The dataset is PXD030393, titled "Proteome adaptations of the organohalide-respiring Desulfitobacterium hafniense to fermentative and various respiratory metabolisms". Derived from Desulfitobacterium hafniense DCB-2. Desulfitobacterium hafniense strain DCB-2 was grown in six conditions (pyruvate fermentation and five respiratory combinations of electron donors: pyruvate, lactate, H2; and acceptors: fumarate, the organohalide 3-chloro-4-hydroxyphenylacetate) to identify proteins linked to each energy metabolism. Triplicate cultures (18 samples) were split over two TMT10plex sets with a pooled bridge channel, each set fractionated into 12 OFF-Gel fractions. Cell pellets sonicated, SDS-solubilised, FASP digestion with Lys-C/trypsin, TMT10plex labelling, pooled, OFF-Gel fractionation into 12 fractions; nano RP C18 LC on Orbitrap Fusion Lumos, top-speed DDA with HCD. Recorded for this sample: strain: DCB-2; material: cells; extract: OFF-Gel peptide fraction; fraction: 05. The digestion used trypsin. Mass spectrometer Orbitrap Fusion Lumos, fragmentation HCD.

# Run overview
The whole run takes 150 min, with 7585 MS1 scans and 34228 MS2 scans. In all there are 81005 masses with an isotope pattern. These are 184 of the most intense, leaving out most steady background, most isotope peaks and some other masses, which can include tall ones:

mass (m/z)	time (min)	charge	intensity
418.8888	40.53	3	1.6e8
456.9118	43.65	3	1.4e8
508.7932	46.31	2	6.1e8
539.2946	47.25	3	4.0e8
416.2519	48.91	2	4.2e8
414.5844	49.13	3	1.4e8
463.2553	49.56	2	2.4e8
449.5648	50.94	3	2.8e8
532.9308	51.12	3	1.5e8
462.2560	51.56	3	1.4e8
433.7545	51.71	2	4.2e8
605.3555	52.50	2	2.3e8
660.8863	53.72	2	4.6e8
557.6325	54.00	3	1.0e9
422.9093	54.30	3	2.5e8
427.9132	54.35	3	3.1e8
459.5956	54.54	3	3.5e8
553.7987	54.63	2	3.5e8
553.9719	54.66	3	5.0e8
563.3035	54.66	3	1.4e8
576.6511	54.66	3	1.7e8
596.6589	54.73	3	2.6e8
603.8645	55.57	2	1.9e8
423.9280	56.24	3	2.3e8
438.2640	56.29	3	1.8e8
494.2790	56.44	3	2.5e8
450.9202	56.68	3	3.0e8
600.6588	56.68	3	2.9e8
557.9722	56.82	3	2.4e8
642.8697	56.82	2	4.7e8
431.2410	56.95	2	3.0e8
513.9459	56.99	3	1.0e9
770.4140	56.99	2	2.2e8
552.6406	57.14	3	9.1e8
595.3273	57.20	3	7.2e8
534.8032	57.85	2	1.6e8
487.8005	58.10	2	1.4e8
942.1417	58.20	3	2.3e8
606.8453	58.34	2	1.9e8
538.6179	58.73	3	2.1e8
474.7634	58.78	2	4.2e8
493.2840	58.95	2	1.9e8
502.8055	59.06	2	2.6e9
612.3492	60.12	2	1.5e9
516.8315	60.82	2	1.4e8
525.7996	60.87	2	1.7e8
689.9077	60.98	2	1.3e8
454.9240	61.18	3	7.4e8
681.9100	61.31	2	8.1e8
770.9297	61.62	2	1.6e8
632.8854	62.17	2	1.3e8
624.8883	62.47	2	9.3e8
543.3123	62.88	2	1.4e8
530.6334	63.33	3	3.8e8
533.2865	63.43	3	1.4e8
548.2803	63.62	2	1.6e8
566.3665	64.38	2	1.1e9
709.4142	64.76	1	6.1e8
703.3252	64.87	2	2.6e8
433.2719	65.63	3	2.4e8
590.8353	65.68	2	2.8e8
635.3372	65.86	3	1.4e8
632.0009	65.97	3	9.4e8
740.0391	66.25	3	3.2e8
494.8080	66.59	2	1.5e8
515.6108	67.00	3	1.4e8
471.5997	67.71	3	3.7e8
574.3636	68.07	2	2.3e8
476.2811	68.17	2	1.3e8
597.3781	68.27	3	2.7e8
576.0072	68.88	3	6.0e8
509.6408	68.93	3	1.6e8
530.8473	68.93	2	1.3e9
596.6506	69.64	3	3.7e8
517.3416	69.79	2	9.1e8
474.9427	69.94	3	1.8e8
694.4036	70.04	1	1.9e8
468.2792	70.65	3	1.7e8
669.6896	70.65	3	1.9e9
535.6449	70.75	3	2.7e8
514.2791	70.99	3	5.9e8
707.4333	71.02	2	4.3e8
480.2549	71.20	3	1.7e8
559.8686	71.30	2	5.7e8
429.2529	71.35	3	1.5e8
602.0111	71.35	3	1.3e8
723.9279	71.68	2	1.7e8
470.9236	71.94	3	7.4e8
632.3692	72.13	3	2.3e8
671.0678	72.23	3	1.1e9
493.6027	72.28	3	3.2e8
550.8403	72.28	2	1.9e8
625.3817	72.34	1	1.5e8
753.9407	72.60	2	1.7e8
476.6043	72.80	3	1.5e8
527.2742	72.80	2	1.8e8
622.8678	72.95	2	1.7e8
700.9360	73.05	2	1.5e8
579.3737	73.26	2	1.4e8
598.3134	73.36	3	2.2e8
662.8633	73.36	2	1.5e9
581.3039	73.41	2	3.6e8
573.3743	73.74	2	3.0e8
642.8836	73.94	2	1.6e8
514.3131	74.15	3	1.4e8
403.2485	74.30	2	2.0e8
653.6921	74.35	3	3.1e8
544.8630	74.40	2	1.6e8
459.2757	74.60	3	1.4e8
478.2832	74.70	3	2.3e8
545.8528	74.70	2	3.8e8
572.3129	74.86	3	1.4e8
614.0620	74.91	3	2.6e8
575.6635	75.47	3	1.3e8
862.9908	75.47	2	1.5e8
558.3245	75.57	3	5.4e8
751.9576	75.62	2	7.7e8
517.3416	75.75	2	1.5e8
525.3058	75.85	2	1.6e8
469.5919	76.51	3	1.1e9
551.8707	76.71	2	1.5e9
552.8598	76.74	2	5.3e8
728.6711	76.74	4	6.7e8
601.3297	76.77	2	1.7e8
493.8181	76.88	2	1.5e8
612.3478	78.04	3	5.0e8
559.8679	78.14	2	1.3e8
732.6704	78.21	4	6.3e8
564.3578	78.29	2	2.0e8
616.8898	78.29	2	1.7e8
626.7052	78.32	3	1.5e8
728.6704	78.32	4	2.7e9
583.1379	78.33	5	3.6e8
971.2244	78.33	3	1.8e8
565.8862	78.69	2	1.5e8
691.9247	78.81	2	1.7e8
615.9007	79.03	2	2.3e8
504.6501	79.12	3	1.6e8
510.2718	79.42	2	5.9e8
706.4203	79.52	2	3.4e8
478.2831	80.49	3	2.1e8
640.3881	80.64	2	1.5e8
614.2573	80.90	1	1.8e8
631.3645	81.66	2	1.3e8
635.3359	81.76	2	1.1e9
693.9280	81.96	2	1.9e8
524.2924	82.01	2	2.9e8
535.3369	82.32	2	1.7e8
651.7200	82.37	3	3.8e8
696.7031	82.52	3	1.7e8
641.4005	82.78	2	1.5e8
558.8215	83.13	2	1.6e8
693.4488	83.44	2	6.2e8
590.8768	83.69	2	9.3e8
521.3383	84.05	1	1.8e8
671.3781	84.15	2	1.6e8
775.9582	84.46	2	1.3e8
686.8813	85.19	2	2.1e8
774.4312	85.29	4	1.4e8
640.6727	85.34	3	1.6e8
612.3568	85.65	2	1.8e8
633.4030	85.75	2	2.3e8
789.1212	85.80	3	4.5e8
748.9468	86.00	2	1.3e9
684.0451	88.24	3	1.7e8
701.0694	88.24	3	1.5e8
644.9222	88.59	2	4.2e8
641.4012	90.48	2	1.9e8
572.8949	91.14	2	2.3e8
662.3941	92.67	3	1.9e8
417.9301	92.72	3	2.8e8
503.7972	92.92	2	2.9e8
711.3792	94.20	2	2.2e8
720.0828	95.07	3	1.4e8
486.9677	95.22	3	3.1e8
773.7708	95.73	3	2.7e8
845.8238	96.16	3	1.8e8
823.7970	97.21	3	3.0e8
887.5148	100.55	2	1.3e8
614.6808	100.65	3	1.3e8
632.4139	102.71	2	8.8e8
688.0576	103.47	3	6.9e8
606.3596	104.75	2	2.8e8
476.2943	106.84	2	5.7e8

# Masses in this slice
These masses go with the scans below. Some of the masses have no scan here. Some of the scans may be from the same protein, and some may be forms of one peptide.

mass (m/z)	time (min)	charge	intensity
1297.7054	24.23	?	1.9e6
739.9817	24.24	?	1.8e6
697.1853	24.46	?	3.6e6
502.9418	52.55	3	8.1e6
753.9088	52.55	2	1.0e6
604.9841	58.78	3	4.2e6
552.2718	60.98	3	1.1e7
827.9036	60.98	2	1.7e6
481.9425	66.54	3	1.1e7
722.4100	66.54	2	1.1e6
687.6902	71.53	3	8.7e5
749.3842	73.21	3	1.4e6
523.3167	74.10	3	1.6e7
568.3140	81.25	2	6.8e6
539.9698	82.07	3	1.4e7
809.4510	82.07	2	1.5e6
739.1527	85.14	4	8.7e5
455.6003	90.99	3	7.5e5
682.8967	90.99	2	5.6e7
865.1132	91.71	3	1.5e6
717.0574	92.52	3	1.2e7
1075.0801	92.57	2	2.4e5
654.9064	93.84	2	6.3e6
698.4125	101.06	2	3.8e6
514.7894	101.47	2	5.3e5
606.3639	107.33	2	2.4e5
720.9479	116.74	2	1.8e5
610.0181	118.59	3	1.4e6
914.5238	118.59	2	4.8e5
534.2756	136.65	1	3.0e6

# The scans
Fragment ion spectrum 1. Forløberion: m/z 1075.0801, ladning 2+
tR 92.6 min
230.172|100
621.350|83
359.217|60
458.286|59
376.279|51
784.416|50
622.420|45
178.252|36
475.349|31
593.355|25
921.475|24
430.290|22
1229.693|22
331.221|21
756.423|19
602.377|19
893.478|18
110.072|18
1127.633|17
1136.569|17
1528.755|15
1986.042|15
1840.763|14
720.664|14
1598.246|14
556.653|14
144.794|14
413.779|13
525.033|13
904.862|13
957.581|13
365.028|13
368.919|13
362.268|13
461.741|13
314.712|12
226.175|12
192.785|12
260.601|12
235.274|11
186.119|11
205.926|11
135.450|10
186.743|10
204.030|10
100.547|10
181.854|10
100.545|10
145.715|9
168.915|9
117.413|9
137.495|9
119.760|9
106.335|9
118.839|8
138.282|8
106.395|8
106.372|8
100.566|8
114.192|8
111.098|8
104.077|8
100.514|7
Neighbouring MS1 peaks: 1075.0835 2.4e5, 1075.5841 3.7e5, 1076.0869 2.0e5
Shortlist: {"[TMT6plex]-EVYYHTGGIYDFVK[TMT6plex]": "99%"}
Fragment matches: 376.279 y1 | 475.349 y2 | 622.420 y3 | 1127.633 y8 | 359.217 b1 | 458.286 b2 | 621.350 b3 | 784.416 b4 | 921.475 b5 | 1136.569 b8 | 331.221 a1 | 430.290 a2 | 593.355 a3 | 756.423 a4 | 893.478 a5 | 110.072 immonium H | 230.172 cleaved tag

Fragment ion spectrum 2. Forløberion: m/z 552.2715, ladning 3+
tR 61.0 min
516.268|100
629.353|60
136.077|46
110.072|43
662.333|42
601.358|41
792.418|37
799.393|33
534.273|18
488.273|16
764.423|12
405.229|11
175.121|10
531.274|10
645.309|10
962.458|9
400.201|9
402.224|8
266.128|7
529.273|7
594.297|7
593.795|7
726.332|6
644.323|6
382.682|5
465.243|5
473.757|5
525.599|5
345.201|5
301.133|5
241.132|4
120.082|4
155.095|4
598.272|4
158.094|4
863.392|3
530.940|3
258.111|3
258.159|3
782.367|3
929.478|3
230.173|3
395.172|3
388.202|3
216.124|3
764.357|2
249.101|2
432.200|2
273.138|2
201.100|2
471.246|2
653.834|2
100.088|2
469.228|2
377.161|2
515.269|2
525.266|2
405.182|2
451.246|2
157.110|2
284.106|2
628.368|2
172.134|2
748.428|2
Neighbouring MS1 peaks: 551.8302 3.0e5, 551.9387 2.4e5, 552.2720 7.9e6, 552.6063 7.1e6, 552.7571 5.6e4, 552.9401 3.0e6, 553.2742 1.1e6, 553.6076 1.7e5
Shortlist: {"[TMT6plex]-DGNIYHQEFM[Oxidation]R": "99%"}
Fragment matches: 175.121 y1 | 469.228 y3 | 598.272 y4 | 726.332 y5 | 863.392 y6 | 432.200 y6^2 | 345.201 b1 | 402.224 b2 | 516.268 b3 | 629.353 b4 | 792.418 b5 | 929.478 b6 | 465.243 b6^2 | 529.273 b7^2 | 593.795 b8^2 | 157.110 y1-H2O | 158.094 y1-NH3 | 258.159 y2-CH4SO | 405.229 y3-CH4SO | 534.273 y4-CH4SO | 662.333 y5-CH4SO | 799.393 y6-CH4SO | 400.201 y6-CH4SO^2 | 962.458 y7-CH4SO | 488.273 a3 | 601.358 a4 | 764.423 a5 | 530.940 parent-CH4SO^3 | 258.111 internal QE | 266.128 internal HQ | 273.138 internal YH-CO | 301.133 internal YH | 377.161 internal HQE-H2O | 395.172 internal HQE | 405.182 internal QEF | 110.072 immonium H | 120.082 immonium F | 136.077 immonium Y | 230.173 cleaved tag | 594.297 b8^2 isotope

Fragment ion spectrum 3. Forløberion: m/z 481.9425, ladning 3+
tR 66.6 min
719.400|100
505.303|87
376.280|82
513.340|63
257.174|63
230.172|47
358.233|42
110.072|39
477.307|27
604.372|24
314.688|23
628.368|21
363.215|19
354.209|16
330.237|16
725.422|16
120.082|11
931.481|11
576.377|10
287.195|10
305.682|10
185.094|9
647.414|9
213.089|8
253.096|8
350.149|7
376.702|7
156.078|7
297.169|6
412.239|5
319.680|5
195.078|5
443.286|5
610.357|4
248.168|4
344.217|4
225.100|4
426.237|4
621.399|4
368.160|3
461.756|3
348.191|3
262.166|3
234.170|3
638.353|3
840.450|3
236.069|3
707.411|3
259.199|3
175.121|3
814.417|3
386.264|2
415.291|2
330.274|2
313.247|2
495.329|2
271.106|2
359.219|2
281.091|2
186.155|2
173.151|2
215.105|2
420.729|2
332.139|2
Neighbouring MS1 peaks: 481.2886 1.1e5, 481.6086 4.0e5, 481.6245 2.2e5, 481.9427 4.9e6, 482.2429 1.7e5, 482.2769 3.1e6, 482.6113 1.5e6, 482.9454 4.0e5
Shortlist: {"[TMT6plex]-GAFVDPDHK[TMT6plex]": "99%"}
Fragment matches: 376.280 y1 | 513.340 y2 | 257.174 y2^2 | 628.368 y3 | 314.688 y3^2 | 725.422 y4 | 363.215 y4^2 | 840.450 y5 | 420.729 y5^2 | 287.195 b1 | 358.233 b2 | 505.303 b3 | 604.372 b4 | 719.400 b5 | 931.481 b7 | 495.329 y2-H2O | 610.357 y3-H2O | 305.682 y3-H2O^2 | 707.411 y4-H2O | 354.209 y4-H2O^2 | 259.199 a1 | 330.237 a2 | 477.307 a3 | 576.377 a4 | 185.094 internal DP-CO | 213.089 internal DP | 215.105 internal VD | 225.100 internal DH-CO | 253.096 internal DH | 350.149 internal PDH | 110.072 immonium H | 120.082 immonium F | 230.172 cleaved tag

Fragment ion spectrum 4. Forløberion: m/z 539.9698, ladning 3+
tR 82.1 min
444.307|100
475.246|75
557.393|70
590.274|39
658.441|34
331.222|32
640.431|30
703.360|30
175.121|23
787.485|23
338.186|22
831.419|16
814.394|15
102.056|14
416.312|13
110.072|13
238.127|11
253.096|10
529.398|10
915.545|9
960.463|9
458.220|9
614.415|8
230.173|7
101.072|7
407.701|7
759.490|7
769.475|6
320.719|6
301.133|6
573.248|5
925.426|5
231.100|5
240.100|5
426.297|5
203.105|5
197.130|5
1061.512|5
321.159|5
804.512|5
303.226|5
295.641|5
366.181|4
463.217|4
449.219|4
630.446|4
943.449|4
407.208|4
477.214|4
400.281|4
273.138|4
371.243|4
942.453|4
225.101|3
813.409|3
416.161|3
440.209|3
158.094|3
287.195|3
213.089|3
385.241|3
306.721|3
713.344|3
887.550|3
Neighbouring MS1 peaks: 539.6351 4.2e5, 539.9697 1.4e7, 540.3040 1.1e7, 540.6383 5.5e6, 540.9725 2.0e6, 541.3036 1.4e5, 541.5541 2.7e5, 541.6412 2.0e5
Shortlist: {"[TMT6plex]-TLLTEQLDHYR": "99%"}
Fragment matches: 175.121 y1 | 338.186 y2 | 475.246 y3 | 238.127 y3^2 | 590.274 y4 | 295.641 y4^2 | 703.360 y5 | 831.419 y6 | 960.463 y7 | 1061.512 y8 | 331.222 b1 | 444.307 b2 | 557.393 b3 | 658.441 b4 | 787.485 b5 | 915.545 b6 | 158.094 y1-NH3 | 321.159 y2-NH3 | 458.220 y3-NH3 | 573.248 y4-NH3 | 813.409 y6-H2O | 814.394 y6-NH3 | 407.208 y6-H2O^2 | 407.701 y6-NH3^2 | 942.453 y7-H2O | 426.297 b2-H2O | 640.431 b4-H2O | 769.475 b5-H2O | 303.226 a1 | 416.312 a2 | 529.398 a3 | 630.446 a4 | 759.490 a5 | 887.550 a6 | 203.105 internal TE-CO | 213.089 internal TE-H2O | 225.101 internal DH-CO | 231.100 internal TE | 253.096 internal DH | 273.138 internal HY-CO | 301.133 internal HY | 366.181 internal LDH | 416.161 internal DHY | 101.072 immonium Q | 102.056 immonium E | 110.072 immonium H | 230.173 cleaved tag | 943.449 y7-H2O isotope

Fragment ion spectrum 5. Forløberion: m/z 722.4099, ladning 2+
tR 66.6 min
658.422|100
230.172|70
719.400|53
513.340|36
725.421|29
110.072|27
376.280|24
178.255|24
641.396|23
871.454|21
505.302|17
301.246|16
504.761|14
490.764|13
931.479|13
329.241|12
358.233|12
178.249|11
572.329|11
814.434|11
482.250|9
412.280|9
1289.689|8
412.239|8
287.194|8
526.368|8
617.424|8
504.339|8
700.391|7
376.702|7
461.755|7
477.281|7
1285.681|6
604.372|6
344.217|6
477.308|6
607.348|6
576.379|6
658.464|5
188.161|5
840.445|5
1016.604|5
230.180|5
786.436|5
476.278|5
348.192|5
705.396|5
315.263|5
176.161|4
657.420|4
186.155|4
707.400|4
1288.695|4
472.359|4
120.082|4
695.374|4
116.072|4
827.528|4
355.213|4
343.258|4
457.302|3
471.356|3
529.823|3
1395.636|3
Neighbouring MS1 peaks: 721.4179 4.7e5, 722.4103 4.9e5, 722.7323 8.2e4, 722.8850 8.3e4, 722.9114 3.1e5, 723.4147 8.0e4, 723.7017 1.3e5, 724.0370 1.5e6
The same neutral mass as scan 3, at another charge and at about the same time. Shared peaks include that scan's b3, b4, b5, b7, y1, y2, y4 and y5.
Shortlist: {"[TMT6plex]-GAFVDPDHK[TMT6plex]": "99%"}
Fragment matches: 376.280 y1 | 513.340 y2 | 725.421 y4 | 840.445 y5 | 287.194 b1 | 358.233 b2 | 505.302 b3 | 604.372 b4 | 719.400 b5 | 931.479 b7 | 477.308 a3 | 576.379 a4 | 110.072 immonium H | 120.082 immonium F | 230.172 cleaved tag
Likely co-fragmented peptide: [TMT6plex]-INDQNGHAAGDQVLQK[TMT6plex]/3 at m/z 722.73, with 457.302 b2 | 504.339 y2 | 572.329 b3 | 617.424 y3 | 700.391 b4 | 814.434 b5 | 871.454 b6 | 1016.604 y7

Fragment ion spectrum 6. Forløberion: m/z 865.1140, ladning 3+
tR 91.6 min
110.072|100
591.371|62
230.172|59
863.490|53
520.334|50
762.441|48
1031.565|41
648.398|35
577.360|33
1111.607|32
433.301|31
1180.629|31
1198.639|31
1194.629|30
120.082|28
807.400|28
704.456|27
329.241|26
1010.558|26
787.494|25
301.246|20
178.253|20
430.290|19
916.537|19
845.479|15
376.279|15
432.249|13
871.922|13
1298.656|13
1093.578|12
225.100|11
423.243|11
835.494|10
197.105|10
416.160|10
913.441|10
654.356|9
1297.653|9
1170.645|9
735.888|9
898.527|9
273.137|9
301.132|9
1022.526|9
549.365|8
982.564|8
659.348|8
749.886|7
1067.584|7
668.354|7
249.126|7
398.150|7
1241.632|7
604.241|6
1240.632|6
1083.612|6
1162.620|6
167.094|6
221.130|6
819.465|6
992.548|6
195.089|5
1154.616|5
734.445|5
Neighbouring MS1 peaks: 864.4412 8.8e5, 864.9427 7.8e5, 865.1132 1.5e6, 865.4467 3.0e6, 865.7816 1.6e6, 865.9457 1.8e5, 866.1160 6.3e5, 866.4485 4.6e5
Shortlist: {"[TMT6plex]-VTFANTFTSHYDEM[Oxidation]IASGK[TMT6plex]": "99%"}
Fragment matches: 376.279 y1 | 433.301 y2 | 520.334 y3 | 591.371 y4 | 704.456 y5 | 329.241 b1 | 430.290 b2 | 577.360 b3 | 648.398 b4 | 762.441 b5 | 863.490 b6 | 1010.558 b7 | 1111.607 b8 | 1198.639 b9 | 668.354 b10^2 | 749.886 b11^2 | 807.400 b12^2 | 871.922 b13^2 | 787.494 y6-CH4SO | 916.537 y7-CH4SO | 1031.565 y8-CH4SO | 1194.629 y9-CH4SO | 845.479 b6-H2O | 992.548 b7-H2O | 1180.629 b9-H2O | 659.348 b10-H2O^2 | 301.246 a1 | 549.365 a3 | 734.445 a5 | 835.494 a6 | 982.564 a7 | 1083.612 a8 | 1170.645 a9 | 197.105 internal SH-CO | 221.130 internal TF-CO | 225.100 internal SH | 249.126 internal TF | 273.137 internal HY-CO | 301.132 internal HY | 416.160 internal HYD | 110.072 immonium H | 120.082 immonium F | 230.172 cleaved tag

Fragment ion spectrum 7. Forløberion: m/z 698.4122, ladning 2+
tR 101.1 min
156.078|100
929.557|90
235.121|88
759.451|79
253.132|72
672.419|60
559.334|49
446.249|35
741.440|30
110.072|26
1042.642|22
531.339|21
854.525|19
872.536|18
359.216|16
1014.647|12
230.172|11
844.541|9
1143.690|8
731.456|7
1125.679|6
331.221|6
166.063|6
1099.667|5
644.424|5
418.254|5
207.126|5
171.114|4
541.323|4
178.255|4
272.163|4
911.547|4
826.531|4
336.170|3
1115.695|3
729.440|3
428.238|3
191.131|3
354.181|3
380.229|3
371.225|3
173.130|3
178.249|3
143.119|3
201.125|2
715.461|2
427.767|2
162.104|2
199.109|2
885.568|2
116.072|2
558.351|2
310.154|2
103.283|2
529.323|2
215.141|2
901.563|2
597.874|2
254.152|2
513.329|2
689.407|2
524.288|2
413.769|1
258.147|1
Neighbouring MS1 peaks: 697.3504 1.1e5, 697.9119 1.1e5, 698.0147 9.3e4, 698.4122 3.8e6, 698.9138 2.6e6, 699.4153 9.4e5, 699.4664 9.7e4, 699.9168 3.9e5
Shortlist: {"[TMT6plex]-ESILSIGLTPH": "99%"}
Fragment matches: 156.078 y1 | 253.132 y2 | 354.181 y3 | 524.288 y5 | 359.216 b1 | 446.249 b2 | 559.334 b3 | 672.419 b4 | 759.451 b5 | 872.536 b6 | 929.557 b7 | 1042.642 b8 | 1143.690 b9 | 235.121 y2-H2O | 336.170 y3-H2O | 428.238 b2-H2O | 541.323 b3-H2O | 741.440 b5-H2O | 854.525 b6-H2O | 911.547 b7-H2O | 1125.679 b9-H2O | 331.221 a1 | 418.254 a2 | 531.339 a3 | 644.424 a4 | 731.456 a5 | 844.541 a6 | 901.563 a7 | 1014.647 a8 | 1115.695 a9 | 689.407 parent-H2O^2 | 143.119 internal IG-CO | 171.114 internal IG | 173.130 internal SI-CO | 199.109 internal TP | 201.125 internal SI | 215.141 internal LT | 254.152 internal GLT-H2O | 258.147 internal SIG | 272.163 internal GLT | 110.072 immonium H | 230.172 cleaved tag

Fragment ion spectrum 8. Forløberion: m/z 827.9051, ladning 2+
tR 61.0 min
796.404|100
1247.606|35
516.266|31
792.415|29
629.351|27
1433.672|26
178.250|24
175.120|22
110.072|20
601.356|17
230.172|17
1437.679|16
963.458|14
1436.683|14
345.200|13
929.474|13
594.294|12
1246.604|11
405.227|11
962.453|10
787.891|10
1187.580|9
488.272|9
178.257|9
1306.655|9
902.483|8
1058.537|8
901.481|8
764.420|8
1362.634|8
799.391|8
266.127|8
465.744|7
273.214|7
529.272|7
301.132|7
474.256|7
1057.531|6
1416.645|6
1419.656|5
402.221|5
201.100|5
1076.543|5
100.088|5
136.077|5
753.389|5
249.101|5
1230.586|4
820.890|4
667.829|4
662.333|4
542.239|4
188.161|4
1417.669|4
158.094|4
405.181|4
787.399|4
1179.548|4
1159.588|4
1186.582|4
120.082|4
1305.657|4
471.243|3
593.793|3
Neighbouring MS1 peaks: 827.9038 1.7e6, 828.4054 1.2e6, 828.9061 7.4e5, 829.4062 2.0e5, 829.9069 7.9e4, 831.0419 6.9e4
Same neutral mass as scan 2, in a different charge state and at about the same time. The peaks in common include that scan's b2, b3, b4, b5, b6, b7^2, b8^2 and y1.
Shortlist: {"[TMT6plex]-DGNIYHQEFM[Oxidation]R": "99%"}
Fragment matches: 175.120 y1 | 345.200 b1 | 402.221 b2 | 516.266 b3 | 629.351 b4 | 792.415 b5 | 929.474 b6 | 1057.531 b7 | 529.272 b7^2 | 1186.582 b8 | 593.793 b8^2 | 158.094 y1-NH3 | 405.227 y3-CH4SO | 662.333 y5-CH4SO | 799.391 y6-CH4SO | 962.453 y7-CH4SO | 1246.604 y10-CH4SO | 488.272 a3 | 601.356 a4 | 764.420 a5 | 901.481 a6 | 405.181 internal QEF | 542.239 internal HQEF | 110.072 immonium H | 120.082 immonium F | 136.077 immonium Y | 230.172 cleaved tag | 902.483 a6 isotope | 1058.537 b7 isotope

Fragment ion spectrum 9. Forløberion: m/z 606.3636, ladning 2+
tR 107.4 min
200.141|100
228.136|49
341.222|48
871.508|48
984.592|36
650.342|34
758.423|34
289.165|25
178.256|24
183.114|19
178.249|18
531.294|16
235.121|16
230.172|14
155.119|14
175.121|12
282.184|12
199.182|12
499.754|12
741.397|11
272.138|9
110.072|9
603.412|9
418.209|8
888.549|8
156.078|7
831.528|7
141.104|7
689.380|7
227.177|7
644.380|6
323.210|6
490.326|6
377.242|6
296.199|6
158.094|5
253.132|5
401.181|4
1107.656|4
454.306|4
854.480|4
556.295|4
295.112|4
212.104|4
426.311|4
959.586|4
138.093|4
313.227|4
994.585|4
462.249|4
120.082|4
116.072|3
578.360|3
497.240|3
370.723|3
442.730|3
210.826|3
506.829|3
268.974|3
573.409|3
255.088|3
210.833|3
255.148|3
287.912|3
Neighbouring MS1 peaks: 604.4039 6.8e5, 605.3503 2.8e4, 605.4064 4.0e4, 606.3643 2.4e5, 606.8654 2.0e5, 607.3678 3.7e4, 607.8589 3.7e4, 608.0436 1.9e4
Shortlist: {"NLLLNLIENR": "99%"}
Fragment matches: 175.121 y1 | 289.165 y2 | 418.209 y3 | 531.294 y4 | 644.380 y5 | 758.423 y6 | 871.508 y7 | 984.592 y8 | 228.136 b2 | 341.222 b3 | 454.306 b4 | 158.094 y1-NH3 | 272.138 y2-NH3 | 401.181 y3-NH3 | 741.397 y6-NH3 | 854.480 y7-NH3 | 323.210 b3-H2O | 200.141 a2 | 313.227 a3 | 426.311 a4 | 199.182 internal LL-CO | 227.177 internal LL

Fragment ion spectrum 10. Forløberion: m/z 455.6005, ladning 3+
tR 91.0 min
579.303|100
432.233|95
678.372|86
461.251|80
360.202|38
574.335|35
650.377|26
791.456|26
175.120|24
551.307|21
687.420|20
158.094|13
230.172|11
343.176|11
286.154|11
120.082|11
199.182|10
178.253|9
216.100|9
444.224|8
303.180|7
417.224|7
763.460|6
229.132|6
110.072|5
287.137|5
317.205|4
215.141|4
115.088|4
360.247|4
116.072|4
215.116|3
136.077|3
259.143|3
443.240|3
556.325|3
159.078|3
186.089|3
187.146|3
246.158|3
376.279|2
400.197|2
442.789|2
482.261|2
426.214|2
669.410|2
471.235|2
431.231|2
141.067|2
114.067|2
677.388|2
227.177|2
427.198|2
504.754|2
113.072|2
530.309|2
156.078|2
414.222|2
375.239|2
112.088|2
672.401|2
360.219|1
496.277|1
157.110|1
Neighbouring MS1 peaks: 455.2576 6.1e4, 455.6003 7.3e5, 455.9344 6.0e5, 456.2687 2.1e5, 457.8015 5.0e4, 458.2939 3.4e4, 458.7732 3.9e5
Shortlist: {"[TMT6plex]-SDFVLITGGAR": "99%"}
Fragment matches: 175.120 y1 | 246.158 y2 | 303.180 y3 | 360.202 y4 | 461.251 y5 | 574.335 y6 | 687.420 y7 | 317.205 b1 | 432.233 b2 | 579.303 b3 | 678.372 b4 | 791.456 b5 | 157.110 y1-H2O | 158.094 y1-NH3 | 229.132 y2-NH3 | 286.154 y3-NH3 | 343.176 y4-NH3 | 443.240 y5-H2O | 444.224 y5-NH3 | 556.325 y6-H2O | 669.410 y7-H2O | 414.222 b2-H2O | 551.307 a3 | 650.377 a4 | 763.460 a5 | 141.067 internal TG-H2O | 159.078 internal TG | 186.089 internal GGA | 187.146 internal IT-CO | 199.182 internal LI-CO | 215.141 internal IT | 216.100 internal TGG | 227.177 internal LI | 287.137 internal TGGA | 112.088 immonium R-NH3 | 120.082 immonium F | 230.172 cleaved tag

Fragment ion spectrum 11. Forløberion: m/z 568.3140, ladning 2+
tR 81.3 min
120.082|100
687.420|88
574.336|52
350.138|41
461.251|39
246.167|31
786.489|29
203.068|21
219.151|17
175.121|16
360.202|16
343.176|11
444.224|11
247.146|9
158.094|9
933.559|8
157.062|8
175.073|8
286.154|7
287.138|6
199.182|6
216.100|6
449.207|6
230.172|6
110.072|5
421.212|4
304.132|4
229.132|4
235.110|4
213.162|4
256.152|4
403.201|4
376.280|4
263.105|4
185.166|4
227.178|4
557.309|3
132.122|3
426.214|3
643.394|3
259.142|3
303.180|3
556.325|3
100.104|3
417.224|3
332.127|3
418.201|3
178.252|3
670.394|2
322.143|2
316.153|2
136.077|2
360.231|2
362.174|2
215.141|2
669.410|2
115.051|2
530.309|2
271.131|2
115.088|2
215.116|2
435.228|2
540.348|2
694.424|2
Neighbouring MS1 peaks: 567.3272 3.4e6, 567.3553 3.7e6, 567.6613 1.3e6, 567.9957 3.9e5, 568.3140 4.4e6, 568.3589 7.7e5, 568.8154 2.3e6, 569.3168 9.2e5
Relative to scan 10, this peptide measures about 229.17 Da lighter. Recurring here: that scan's y1, y3, y4, y5, y6 and y7. Shifted by that mass: that scan's b2 to 203.068, b3 to 350.138, b4 to 449.207.
Shortlist: {"SDFVLITGGAR": "99%"}
Fragment matches: 175.121 y1 | 303.180 y3 | 360.202 y4 | 461.251 y5 | 574.336 y6 | 687.420 y7 | 786.489 y8 | 933.559 y9 | 203.068 b2 | 350.138 b3 | 449.207 b4 | 158.094 y1-NH3 | 229.132 y2-NH3 | 286.154 y3-NH3 | 343.176 y4-NH3 | 444.224 y5-NH3 | 556.325 y6-H2O | 557.309 y6-NH3 | 669.410 y7-H2O | 670.394 y7-NH3 | 332.127 b3-H2O | 175.073 a2 | 322.143 a3 | 421.212 a4 | 115.051 internal GG | 185.166 internal VL-CO | 199.182 internal LI-CO | 213.162 internal VL | 215.141 internal IT | 216.100 internal TGG | 219.151 internal FV-CO | 227.178 internal LI | 235.110 internal DF-CO | 247.146 internal FV | 263.105 internal DF | 287.138 internal TGGA | 360.231 internal FVL | 362.174 internal DFV | 120.082 immonium F

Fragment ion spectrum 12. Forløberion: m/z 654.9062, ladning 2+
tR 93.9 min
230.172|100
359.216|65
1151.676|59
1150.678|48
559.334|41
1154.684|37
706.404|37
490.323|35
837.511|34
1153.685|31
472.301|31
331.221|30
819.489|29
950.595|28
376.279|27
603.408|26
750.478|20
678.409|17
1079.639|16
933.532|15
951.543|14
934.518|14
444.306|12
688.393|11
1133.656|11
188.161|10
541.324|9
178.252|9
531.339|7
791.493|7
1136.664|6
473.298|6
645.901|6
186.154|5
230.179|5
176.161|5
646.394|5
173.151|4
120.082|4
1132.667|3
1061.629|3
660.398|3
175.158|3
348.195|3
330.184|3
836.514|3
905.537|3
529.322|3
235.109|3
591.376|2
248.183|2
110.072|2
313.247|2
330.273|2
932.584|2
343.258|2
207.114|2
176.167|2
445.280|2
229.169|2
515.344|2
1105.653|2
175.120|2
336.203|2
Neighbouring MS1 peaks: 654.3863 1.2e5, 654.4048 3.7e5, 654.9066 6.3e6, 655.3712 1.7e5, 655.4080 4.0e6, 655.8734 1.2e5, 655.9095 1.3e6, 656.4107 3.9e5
Shortlist: {"[TMT6plex]-ELSFLNK[TMT6plex]": "99%"}
Fragment matches: 376.279 y1 | 490.323 y2 | 603.408 y3 | 750.478 y4 | 837.511 y5 | 950.595 y6 | 359.216 b1 | 472.301 b2 | 559.334 b3 | 706.404 b4 | 819.489 b5 | 933.532 b6 | 473.298 y2-NH3 | 932.584 y6-H2O | 541.324 b3-H2O | 688.393 b4-H2O | 331.221 a1 | 444.306 a2 | 531.339 a3 | 678.409 a4 | 791.493 a5 | 905.537 a6 | 645.901 parent-H2O^2 | 646.394 parent-NH3^2 | 207.114 internal SF-CO | 235.109 internal SF | 330.184 internal LSF-H2O | 348.195 internal LSF | 120.082 immonium F | 230.172 cleaved tag

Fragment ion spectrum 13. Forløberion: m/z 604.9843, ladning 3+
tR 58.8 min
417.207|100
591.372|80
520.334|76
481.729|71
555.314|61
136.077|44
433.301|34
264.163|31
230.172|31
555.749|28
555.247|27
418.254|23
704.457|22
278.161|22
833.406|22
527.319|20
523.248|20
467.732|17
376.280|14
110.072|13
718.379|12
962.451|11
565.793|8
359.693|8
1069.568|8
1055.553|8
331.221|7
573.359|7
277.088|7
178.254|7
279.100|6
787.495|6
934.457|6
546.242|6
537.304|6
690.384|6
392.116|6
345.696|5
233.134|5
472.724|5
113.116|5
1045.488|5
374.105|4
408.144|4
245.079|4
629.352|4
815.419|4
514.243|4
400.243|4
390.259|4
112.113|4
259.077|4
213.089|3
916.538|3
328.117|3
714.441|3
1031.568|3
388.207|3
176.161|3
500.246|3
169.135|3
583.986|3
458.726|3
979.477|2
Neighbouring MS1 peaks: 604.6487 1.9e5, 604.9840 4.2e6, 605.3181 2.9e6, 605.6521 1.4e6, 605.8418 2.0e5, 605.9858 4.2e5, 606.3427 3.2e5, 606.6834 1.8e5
Relative to scan 6, the neutral mass is about 780.39 Da lighter. Shared peaks include scan 6's y1, y2, y3, y4 and y5. Moved by the same mass, divided by the ion's charge: scan 6's b8 to 331.221 (b1 here), b9 to 418.254 (b2 here), b10^2 to 278.161 (b3^2 here), b11^2 to 359.693 (b4^2 here), b12^2 to 417.207 (b5^2 here).
Shortlist: {"[TMT6plex]-TSHYDEM[Oxidation]IASGK[TMT6plex]": "99%"}
Fragment matches: 376.280 y1 | 433.301 y2 | 520.334 y3 | 591.372 y4 | 704.457 y5 | 331.221 b1 | 418.254 b2 | 555.314 b3 | 278.161 b3^2 | 718.379 b4 | 359.693 b4^2 | 833.406 b5 | 417.207 b5^2 | 962.451 b6 | 481.729 b6^2 | 555.247 b7^2 | 573.359 y4-H2O | 787.495 y6-CH4SO | 916.538 y7-CH4SO | 1031.568 y8-CH4SO | 400.243 b2-H2O | 537.304 b3-H2O | 472.724 b6-H2O^2 | 1045.488 b7-CH4SO | 546.242 b7-H2O^2 | 390.259 a2 | 527.319 a3 | 690.384 a4 | 934.457 a6 | 245.079 internal DE | 259.077 internal EM[Oxidation]-H2O | 277.088 internal EM[Oxidation] | 279.100 internal YD | 374.105 internal DEM[Oxidation]-H2O | 392.116 internal DEM[Oxidation] | 408.144 internal YDE | 110.072 immonium H | 136.077 immonium Y | 230.172 cleaved tag | 555.749 b7^2 isotope

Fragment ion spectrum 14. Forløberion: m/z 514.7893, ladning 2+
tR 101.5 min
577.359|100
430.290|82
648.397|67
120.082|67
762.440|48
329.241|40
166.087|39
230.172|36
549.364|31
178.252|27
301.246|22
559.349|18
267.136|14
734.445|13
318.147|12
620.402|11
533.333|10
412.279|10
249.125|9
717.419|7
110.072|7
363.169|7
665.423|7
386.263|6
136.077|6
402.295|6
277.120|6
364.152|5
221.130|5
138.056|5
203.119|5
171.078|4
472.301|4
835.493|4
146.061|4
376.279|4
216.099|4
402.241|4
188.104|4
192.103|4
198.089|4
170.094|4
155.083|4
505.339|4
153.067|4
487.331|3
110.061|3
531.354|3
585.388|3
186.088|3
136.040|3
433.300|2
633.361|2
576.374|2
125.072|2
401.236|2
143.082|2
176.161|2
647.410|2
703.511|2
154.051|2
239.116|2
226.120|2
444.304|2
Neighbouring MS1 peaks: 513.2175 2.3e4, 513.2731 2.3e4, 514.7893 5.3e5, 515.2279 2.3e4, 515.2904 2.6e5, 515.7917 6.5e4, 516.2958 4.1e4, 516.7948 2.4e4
Against scan 6, this peptide measures about 1564.76 Da lighter. The peaks in common include scan 6's b1, b2, b3, b4 and b5.
Shortlist: {"[TMT6plex]-VTFANTF": "99%"}
Fragment matches: 166.087 y1 | 267.136 y2 | 329.241 b1 | 430.290 b2 | 577.359 b3 | 648.397 b4 | 762.440 b5 | 249.125 y2-H2O | 363.169 y3-H2O | 364.152 y3-NH3 | 412.279 b2-H2O | 559.349 b3-H2O | 301.246 a1 | 402.295 a2 | 549.364 a3 | 620.402 a4 | 734.445 a5 | 186.088 internal AN | 188.104 internal NT-CO | 198.089 internal NT-H2O | 216.099 internal NT | 120.082 immonium F | 230.172 cleaved tag

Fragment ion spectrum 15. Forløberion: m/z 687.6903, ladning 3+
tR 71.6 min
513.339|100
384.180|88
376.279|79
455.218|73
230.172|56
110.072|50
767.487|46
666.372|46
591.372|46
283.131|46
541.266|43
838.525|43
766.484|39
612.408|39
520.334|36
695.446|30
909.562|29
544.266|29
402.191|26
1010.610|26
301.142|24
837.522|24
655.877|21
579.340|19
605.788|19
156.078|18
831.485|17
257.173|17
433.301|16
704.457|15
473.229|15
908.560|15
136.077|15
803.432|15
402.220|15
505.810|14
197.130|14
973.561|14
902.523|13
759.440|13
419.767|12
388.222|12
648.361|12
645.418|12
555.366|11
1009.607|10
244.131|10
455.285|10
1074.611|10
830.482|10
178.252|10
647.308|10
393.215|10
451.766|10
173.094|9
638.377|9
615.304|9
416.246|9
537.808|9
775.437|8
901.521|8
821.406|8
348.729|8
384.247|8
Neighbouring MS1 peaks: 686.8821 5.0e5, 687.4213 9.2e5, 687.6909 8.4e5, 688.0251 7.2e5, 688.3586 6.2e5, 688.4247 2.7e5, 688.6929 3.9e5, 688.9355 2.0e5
Against scan 13, the neutral mass is about 248.12 Da heavier. The peaks in common include scan 13's y1, y2, y3, y4 and y5. Moved by the same mass, divided by the ion's charge: that scan's b1 to 579.340 (b3 here), b2 to 666.372 (b4 here), b3 to 803.432 (b5 here), b3^2 to 402.220 (b5^2 here), b5^2 to 541.266 (b7^2 here).
Shortlist: {"[TMT6plex]-TFTSHYDEM[Oxidation]IASGK[TMT6plex]": "99%"}
Fragment matches: 376.279 y1 | 433.301 y2 | 520.334 y3 | 591.372 y4 | 704.457 y5 | 579.340 b3 | 666.372 b4 | 803.432 b5 | 402.220 b5^2 | 541.266 b7^2 | 605.788 b8^2 | 648.361 b4-H2O | 393.215 b5-H2O^2 | 638.377 a4 | 775.437 a5 | 110.072 immonium H | 136.077 immonium Y | 230.172 cleaved tag

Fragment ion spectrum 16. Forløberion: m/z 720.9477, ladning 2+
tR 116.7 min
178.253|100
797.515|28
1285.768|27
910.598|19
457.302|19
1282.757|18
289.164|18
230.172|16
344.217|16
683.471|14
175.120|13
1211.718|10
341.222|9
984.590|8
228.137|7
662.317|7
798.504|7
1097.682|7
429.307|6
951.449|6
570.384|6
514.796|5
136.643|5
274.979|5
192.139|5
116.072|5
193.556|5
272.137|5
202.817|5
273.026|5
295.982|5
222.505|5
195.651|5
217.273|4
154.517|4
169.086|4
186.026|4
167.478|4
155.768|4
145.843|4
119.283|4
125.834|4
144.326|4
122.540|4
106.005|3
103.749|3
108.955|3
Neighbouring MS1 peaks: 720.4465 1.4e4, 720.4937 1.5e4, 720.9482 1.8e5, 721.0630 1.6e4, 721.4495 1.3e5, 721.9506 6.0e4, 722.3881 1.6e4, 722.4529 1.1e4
Compared with scan 9, this peptide measures about 229.17 Da heavier. Recurring here: that scan's y1, y2 and y8. Shifted by that mass: that scan's b2 to 457.302, b3 to 570.384, b4 to 683.471.
Shortlist: {"[TMT6plex]-NLLLNLIENR": "99%"}
Fragment matches: 175.120 y1 | 289.164 y2 | 984.590 y8 | 1097.682 y9 | 344.217 b1 | 457.302 b2 | 570.384 b3 | 683.471 b4 | 797.515 b5 | 910.598 b6 | 272.137 y2-NH3 | 429.307 a2 | 341.222 internal LLN | 230.172 cleaved tag

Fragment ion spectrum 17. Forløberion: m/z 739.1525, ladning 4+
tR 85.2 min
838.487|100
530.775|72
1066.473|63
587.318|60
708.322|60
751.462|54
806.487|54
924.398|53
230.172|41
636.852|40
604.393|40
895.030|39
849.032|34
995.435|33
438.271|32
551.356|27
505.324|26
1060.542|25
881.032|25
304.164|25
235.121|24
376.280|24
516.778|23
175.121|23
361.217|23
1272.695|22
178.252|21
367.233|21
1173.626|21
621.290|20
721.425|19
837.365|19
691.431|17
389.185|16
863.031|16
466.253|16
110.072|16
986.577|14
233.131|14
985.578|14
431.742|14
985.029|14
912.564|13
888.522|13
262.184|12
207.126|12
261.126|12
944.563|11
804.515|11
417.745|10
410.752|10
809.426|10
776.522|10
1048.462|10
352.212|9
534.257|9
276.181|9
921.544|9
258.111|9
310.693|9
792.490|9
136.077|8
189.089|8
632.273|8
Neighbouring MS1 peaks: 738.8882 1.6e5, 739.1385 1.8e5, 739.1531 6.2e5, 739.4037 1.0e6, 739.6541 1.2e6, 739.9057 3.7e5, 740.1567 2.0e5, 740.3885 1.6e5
Shortlist: {"[TMT6plex]-HAISTVM[Oxidation]PLRPINLVAASQ[Deamidated]SSTEER": "95%"}
Fragment matches: 175.121 y1 | 304.164 y2 | 534.257 y4 | 621.290 y5 | 708.322 y6 | 837.365 y7 | 924.398 y8 | 995.435 y9 | 1066.473 y10 | 985.029 y18^2 | 367.233 b1 | 438.271 b2 | 551.356 b3 | 276.181 b3^2 | 838.487 b13^2 | 895.030 b14^2 | 944.563 b15^2 | 1048.462 y10-H2O | 310.693 b4-H2O^2 | 721.425 b5-H2O | 361.217 b5-H2O^2 | 410.752 b6-H2O^2 | 921.544 b7-CH4SO | 189.089 internal ST | 691.431 internal PLRPIN | 110.072 immonium H | 230.172 cleaved tag

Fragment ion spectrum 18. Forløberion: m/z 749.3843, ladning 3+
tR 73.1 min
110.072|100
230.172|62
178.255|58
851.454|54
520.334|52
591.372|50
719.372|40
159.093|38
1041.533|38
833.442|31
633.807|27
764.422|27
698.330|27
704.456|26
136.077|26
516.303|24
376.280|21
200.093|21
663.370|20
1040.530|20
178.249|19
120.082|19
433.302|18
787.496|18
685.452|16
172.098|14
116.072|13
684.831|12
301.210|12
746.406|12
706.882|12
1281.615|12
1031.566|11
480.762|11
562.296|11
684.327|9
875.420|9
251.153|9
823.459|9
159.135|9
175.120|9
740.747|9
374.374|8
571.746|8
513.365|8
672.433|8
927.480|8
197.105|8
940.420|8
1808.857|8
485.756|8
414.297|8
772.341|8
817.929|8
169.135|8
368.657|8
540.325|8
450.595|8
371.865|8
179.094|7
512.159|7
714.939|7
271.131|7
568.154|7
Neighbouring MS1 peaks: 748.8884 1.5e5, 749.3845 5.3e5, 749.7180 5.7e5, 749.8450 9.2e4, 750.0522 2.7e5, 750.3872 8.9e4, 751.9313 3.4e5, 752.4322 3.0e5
Compared with scan 15, the neutral mass is about 185.08 Da heavier. Recurring here: scan 15's y1, y2, y3, y4 and y5. Shifted by that mass, divided by the ion's charge: that scan's b3 to 764.422 (b5 here), b4 to 851.454 (b6 here), b7^2 to 633.807 (b9^2 here), b8^2 to 698.330 (b10^2 here).
Shortlist: {"[TMT6plex]-ANTFTSHYDEM[Oxidation]IASGK[TMT6plex]": "99%"}
Fragment matches: 376.280 y1 | 433.302 y2 | 520.334 y3 | 591.372 y4 | 704.456 y5 | 301.210 b1 | 516.303 b3 | 663.370 b4 | 764.422 b5 | 851.454 b6 | 633.807 b9^2 | 698.330 b10^2 | 787.496 y6-CH4SO | 1031.566 y8-CH4SO | 746.406 b5-H2O | 833.442 b6-H2O | 485.756 b7-H2O^2 | 823.459 a6 | 110.072 immonium H | 120.082 immonium F | 136.077 immonium Y | 230.172 cleaved tag

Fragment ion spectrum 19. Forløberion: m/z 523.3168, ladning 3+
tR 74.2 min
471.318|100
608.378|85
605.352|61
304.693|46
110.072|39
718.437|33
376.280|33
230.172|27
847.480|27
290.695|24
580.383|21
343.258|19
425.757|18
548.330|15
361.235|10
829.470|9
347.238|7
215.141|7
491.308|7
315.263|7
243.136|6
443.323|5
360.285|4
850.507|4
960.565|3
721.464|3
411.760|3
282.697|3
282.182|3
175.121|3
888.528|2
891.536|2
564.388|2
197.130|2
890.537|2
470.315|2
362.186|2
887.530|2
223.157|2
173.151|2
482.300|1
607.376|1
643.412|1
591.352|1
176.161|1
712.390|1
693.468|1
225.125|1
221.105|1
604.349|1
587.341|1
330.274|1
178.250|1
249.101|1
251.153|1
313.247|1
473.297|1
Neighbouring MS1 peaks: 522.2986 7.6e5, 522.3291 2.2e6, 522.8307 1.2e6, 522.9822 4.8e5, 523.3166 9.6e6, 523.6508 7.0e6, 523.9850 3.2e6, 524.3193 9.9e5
Shortlist: {"[TMT6plex]-IQHIELGGDK[TMT6plex]": "99%"}
Fragment matches: 376.280 y1 | 491.308 y2 | 548.330 y3 | 605.352 y4 | 718.437 y5 | 847.480 y6 | 960.565 y7 | 343.258 b1 | 471.318 b2 | 608.378 b3 | 304.693 b3^2 | 721.464 b4 | 361.235 b4^2 | 850.507 b5 | 425.757 b5^2 | 482.300 b6^2 | 473.297 y2-H2O | 587.341 y4-H2O | 829.470 y6-H2O | 591.352 b3-NH3 | 315.263 a1 | 443.323 a2 | 580.383 a3 | 693.468 a4 | 215.141 internal IE-CO | 223.157 internal HI-CO | 225.125 internal IE-H2O | 243.136 internal IE | 251.153 internal HI | 110.072 immonium H | 230.172 cleaved tag

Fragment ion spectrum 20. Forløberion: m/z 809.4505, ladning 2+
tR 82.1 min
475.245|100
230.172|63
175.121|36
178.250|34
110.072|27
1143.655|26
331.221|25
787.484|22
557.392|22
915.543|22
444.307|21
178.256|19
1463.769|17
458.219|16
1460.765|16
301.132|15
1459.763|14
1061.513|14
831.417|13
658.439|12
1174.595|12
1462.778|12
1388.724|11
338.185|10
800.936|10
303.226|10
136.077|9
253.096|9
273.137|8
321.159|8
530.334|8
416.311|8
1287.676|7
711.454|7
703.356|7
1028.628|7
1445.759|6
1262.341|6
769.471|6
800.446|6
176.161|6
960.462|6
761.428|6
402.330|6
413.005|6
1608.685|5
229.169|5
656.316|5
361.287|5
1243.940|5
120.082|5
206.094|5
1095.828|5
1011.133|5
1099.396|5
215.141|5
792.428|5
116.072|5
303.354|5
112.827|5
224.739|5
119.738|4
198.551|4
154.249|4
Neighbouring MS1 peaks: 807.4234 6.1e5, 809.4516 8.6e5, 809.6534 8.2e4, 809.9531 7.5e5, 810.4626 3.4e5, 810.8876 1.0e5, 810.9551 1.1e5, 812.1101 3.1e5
The same neutral mass as scan 4, at another charge and at about the same time. Recurring here: that scan's b6, y1, y2, y3, y5, y6, y7 and y8.
Shortlist: {"[TMT6plex]-TLLTEQLDHYR": "99%"}
Fragment matches: 175.121 y1 | 338.185 y2 | 475.245 y3 | 703.356 y5 | 831.417 y6 | 960.462 y7 | 1061.513 y8 | 1174.595 y9 | 1287.676 y10 | 331.221 b1 | 444.307 b2 | 557.392 b3 | 658.439 b4 | 787.484 b5 | 915.543 b6 | 1028.628 b7 | 1143.655 b8 | 321.159 y2-NH3 | 458.219 y3-NH3 | 769.471 b5-H2O | 303.226 a1 | 416.311 a2 | 800.446 parent-H2O^2 | 800.936 parent-NH3^2 | 215.141 internal LT | 253.096 internal DH | 273.137 internal HY-CO | 301.132 internal HY | 110.072 immonium H | 136.077 immonium Y | 230.172 cleaved tag

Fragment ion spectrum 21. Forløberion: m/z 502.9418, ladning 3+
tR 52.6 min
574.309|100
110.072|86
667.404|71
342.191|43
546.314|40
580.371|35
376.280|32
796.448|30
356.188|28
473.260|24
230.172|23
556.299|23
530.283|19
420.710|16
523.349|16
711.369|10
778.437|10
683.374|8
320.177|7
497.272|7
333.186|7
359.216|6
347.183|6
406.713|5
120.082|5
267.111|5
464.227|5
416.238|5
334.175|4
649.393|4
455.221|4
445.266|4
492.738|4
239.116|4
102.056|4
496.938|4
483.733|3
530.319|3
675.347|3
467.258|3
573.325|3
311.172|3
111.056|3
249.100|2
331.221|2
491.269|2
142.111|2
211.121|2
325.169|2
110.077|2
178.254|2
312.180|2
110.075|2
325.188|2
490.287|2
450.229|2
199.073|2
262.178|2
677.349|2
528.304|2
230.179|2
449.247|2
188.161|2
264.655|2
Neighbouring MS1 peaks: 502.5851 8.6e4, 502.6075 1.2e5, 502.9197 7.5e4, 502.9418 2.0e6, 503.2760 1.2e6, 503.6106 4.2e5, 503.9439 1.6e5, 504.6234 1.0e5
Shortlist: {"[TMT6plex]-EGGTHESGFK[TMT6plex]": "99%"}
Fragment matches: 376.280 y1 | 523.349 y2 | 262.178 y2^2 | 580.371 y3 | 667.404 y4 | 796.448 y5 | 467.258 y6^2 | 359.216 b1 | 416.238 b2 | 473.260 b3 | 574.309 b4 | 711.369 b5 | 356.188 b5^2 | 420.710 b6^2 | 464.227 b7^2 | 492.738 b8^2 | 649.393 y4-H2O | 778.437 y5-H2O | 556.299 b4-H2O | 347.183 b5-H2O^2 | 455.221 b7-H2O^2 | 483.733 b8-H2O^2 | 331.221 a1 | 445.266 a3 | 546.314 a4 | 683.374 a5 | 496.938 parent-H2O^3 | 211.121 internal TH-CO | 239.116 internal TH | 249.100 internal HE-H2O | 267.111 internal HE | 102.056 immonium E | 110.072 immonium H | 120.082 immonium F | 230.172 cleaved tag

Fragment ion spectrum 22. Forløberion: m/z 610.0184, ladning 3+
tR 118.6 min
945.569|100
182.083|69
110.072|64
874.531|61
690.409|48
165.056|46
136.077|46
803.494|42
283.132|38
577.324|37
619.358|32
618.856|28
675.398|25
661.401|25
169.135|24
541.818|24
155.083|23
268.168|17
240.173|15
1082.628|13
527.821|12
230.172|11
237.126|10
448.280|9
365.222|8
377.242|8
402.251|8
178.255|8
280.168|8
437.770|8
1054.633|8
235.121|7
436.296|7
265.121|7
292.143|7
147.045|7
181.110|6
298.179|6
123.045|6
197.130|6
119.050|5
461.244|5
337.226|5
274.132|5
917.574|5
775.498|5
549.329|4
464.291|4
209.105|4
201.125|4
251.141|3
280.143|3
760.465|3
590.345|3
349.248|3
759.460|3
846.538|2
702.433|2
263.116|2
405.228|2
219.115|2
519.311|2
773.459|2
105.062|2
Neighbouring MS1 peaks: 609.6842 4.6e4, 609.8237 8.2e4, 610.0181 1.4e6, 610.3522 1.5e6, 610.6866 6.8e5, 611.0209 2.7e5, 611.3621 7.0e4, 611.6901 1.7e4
Shortlist: {"[TMT6plex]-FAELLAAHPGLPVTY": "99%"}
Fragment matches: 182.083 y1 | 283.132 y2 | 377.242 b1 | 448.280 b2 | 577.324 b3 | 690.409 b4 | 803.494 b5 | 874.531 b6 | 945.569 b7 | 1082.628 b8 | 541.818 b8^2 | 590.345 b9^2 | 618.856 b10^2 | 675.398 b11^2 | 773.459 b13^2 | 265.121 y2-H2O | 461.244 y4-H2O | 349.248 a1 | 549.329 a3 | 775.498 a5 | 846.538 a6 | 917.574 a7 | 1054.633 a8 | 155.083 internal PG | 169.135 internal PV-CO | 181.110 internal AH-CO | 197.130 internal PV | 201.125 internal VT | 209.105 internal AH | 235.121 internal HP | 268.168 internal PGL | 280.143 internal AAH | 280.168 internal PVT-H2O | 292.143 internal HPG | 298.179 internal PVT | 365.222 internal PGLP | 405.228 internal HPGL | 464.291 internal PGLPV | 110.072 immonium H | 136.077 immonium Y | 230.172 cleaved tag | 619.358 b10^2 isotope

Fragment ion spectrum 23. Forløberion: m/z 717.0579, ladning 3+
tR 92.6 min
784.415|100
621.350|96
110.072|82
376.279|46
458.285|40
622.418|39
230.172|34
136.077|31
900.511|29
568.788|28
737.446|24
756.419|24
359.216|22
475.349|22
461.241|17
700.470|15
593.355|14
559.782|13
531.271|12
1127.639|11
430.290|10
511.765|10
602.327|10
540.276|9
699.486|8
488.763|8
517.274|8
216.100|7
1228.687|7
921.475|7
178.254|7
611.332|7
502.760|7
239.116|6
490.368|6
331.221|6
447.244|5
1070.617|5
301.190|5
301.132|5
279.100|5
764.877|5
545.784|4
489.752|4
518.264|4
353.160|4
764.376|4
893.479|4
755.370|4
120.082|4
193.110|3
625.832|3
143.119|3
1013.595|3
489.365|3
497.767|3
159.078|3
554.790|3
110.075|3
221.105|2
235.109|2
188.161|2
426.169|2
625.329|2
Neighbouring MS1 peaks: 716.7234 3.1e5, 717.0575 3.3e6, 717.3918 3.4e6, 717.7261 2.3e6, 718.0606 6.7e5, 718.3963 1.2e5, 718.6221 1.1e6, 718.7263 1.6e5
The same neutral mass as scan 1, at another charge and at about the same time. Recurring here: scan 1's b2, b3, b4, b5, y1, y2, y3 and y8.
Shortlist: {"[TMT6plex]-EVYYHTGGIYDFVK[TMT6plex]": "99%"}
Fragment matches: 376.279 y1 | 475.349 y2 | 622.418 y3 | 737.446 y4 | 900.511 y5 | 1013.595 y6 | 1070.617 y7 | 1127.639 y8 | 1228.687 y9 | 359.216 b1 | 458.285 b2 | 621.350 b3 | 784.415 b4 | 921.475 b5 | 461.241 b5^2 | 511.765 b6^2 | 540.276 b7^2 | 568.788 b8^2 | 625.329 b9^2 | 764.376 b11^2 | 502.760 b6-H2O^2 | 531.271 b7-H2O^2 | 559.782 b8-H2O^2 | 755.370 b11-H2O^2 | 331.221 a1 | 430.290 a2 | 593.355 a3 | 756.419 a4 | 893.479 a5 | 159.078 internal TG | 216.100 internal TGG | 221.105 internal HT-H2O | 239.116 internal HT | 279.100 internal YD | 301.132 internal YH | 353.160 internal HTGG | 426.169 internal YDF | 110.072 immonium H | 120.082 immonium F | 136.077 immonium Y | 230.172 cleaved tag | 625.832 b9^2 isotope | 764.877 b11^2 isotope

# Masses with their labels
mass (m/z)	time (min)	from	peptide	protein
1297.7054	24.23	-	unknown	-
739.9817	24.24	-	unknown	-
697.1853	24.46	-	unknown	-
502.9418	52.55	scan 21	[TMT6plex]-EGGTHESGFK[TMT6plex]	gyrB
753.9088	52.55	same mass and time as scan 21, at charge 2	[TMT6plex]-EGGTHESGFK[TMT6plex]	gyrB
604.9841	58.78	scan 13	[TMT6plex]-TSHYDEM[Oxidation]IASGK[TMT6plex]	Metalloenzyme domain protein (B8G0M7)
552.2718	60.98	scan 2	[TMT6plex]-DGNIYHQEFM[Oxidation]R	gyrB
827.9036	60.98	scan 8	[TMT6plex]-DGNIYHQEFM[Oxidation]R	gyrB
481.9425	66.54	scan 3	[TMT6plex]-GAFVDPDHK[TMT6plex]	Ferredoxin (B8FUQ7)
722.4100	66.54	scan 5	[TMT6plex]-GAFVDPDHK[TMT6plex]	Ferredoxin (B8FUQ7)
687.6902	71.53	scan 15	[TMT6plex]-TFTSHYDEM[Oxidation]IASGK[TMT6plex]	Metalloenzyme domain protein (B8G0M7)
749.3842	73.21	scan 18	[TMT6plex]-ANTFTSHYDEM[Oxidation]IASGK[TMT6plex]	Metalloenzyme domain protein (B8G0M7)
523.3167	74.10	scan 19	[TMT6plex]-IQHIELGGDK[TMT6plex]	Ferredoxin (B8FUQ7)
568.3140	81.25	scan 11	SDFVLITGGAR	Adenosylcobinamide kinase (B8G2F4)
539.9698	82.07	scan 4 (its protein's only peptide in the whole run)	[TMT6plex]-TLLTEQLDHYR	Signal transduction histidine kinase regulating citrate/malate metabolism (B8FUS0) (rests on one peptide)
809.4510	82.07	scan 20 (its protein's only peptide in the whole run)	[TMT6plex]-TLLTEQLDHYR	Signal transduction histidine kinase regulating citrate/malate metabolism (B8FUS0) (rests on one peptide)
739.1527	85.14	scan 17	[TMT6plex]-HAISTVM[Oxidation]PLRPINLVAASQ[Deamidated]SSTEER	hfq
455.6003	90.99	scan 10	[TMT6plex]-SDFVLITGGAR	Adenosylcobinamide kinase (B8G2F4)
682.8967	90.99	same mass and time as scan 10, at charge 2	[TMT6plex]-SDFVLITGGAR	Adenosylcobinamide kinase (B8G2F4)
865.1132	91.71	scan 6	[TMT6plex]-VTFANTFTSHYDEM[Oxidation]IASGK[TMT6plex]	Metalloenzyme domain protein (B8G0M7)
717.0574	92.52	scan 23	[TMT6plex]-EVYYHTGGIYDFVK[TMT6plex]	gyrB
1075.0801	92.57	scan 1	[TMT6plex]-EVYYHTGGIYDFVK[TMT6plex]	gyrB
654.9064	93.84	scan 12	[TMT6plex]-ELSFLNK[TMT6plex]	gyrB
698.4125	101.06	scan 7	[TMT6plex]-ESILSIGLTPH	Ferredoxin (B8FUQ7)
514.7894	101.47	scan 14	[TMT6plex]-VTFANTF	Metalloenzyme domain protein (B8G0M7)
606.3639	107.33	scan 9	NLLLNLIENR	Ferredoxin (B8FUQ7)
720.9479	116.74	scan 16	[TMT6plex]-NLLLNLIENR	Ferredoxin (B8FUQ7)
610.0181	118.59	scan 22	[TMT6plex]-FAELLAAHPGLPVTY	Adenosylcobinamide kinase (B8G2F4)
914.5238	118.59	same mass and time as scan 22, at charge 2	[TMT6plex]-FAELLAAHPGLPVTY	Adenosylcobinamide kinase (B8G2F4)
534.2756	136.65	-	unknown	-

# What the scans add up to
- Scans 1, 2, 8, 12, 21 and 23: 4 peptides of DNA gyrase subunit B (gyrB, B8FXX0). These scans cover residues 147-157, 204-210, 225-238 and 288-297 of its 644 residues.
- Scans 3, 5, 7, 9, 16 and 19: 4 peptides of Ferredoxin (Dhaf_4322, B8FUQ7). These scans cover residues 18-27, 447-455, 539-549 and 586-595 of its 611 residues.
- Scans 6, 13, 14, 15 and 18: 5 peptides of Metalloenzyme domain protein (Dhaf_0228, B8G0M7). These scans cover residues 116-134 of its 304 residues.
- Scans 10, 11 and 22: 2 peptides of Adenosylcobinamide kinase (Dhaf_3286, B8G2F4). These scans cover residues 2-12 and 18-32 of its 204 residues.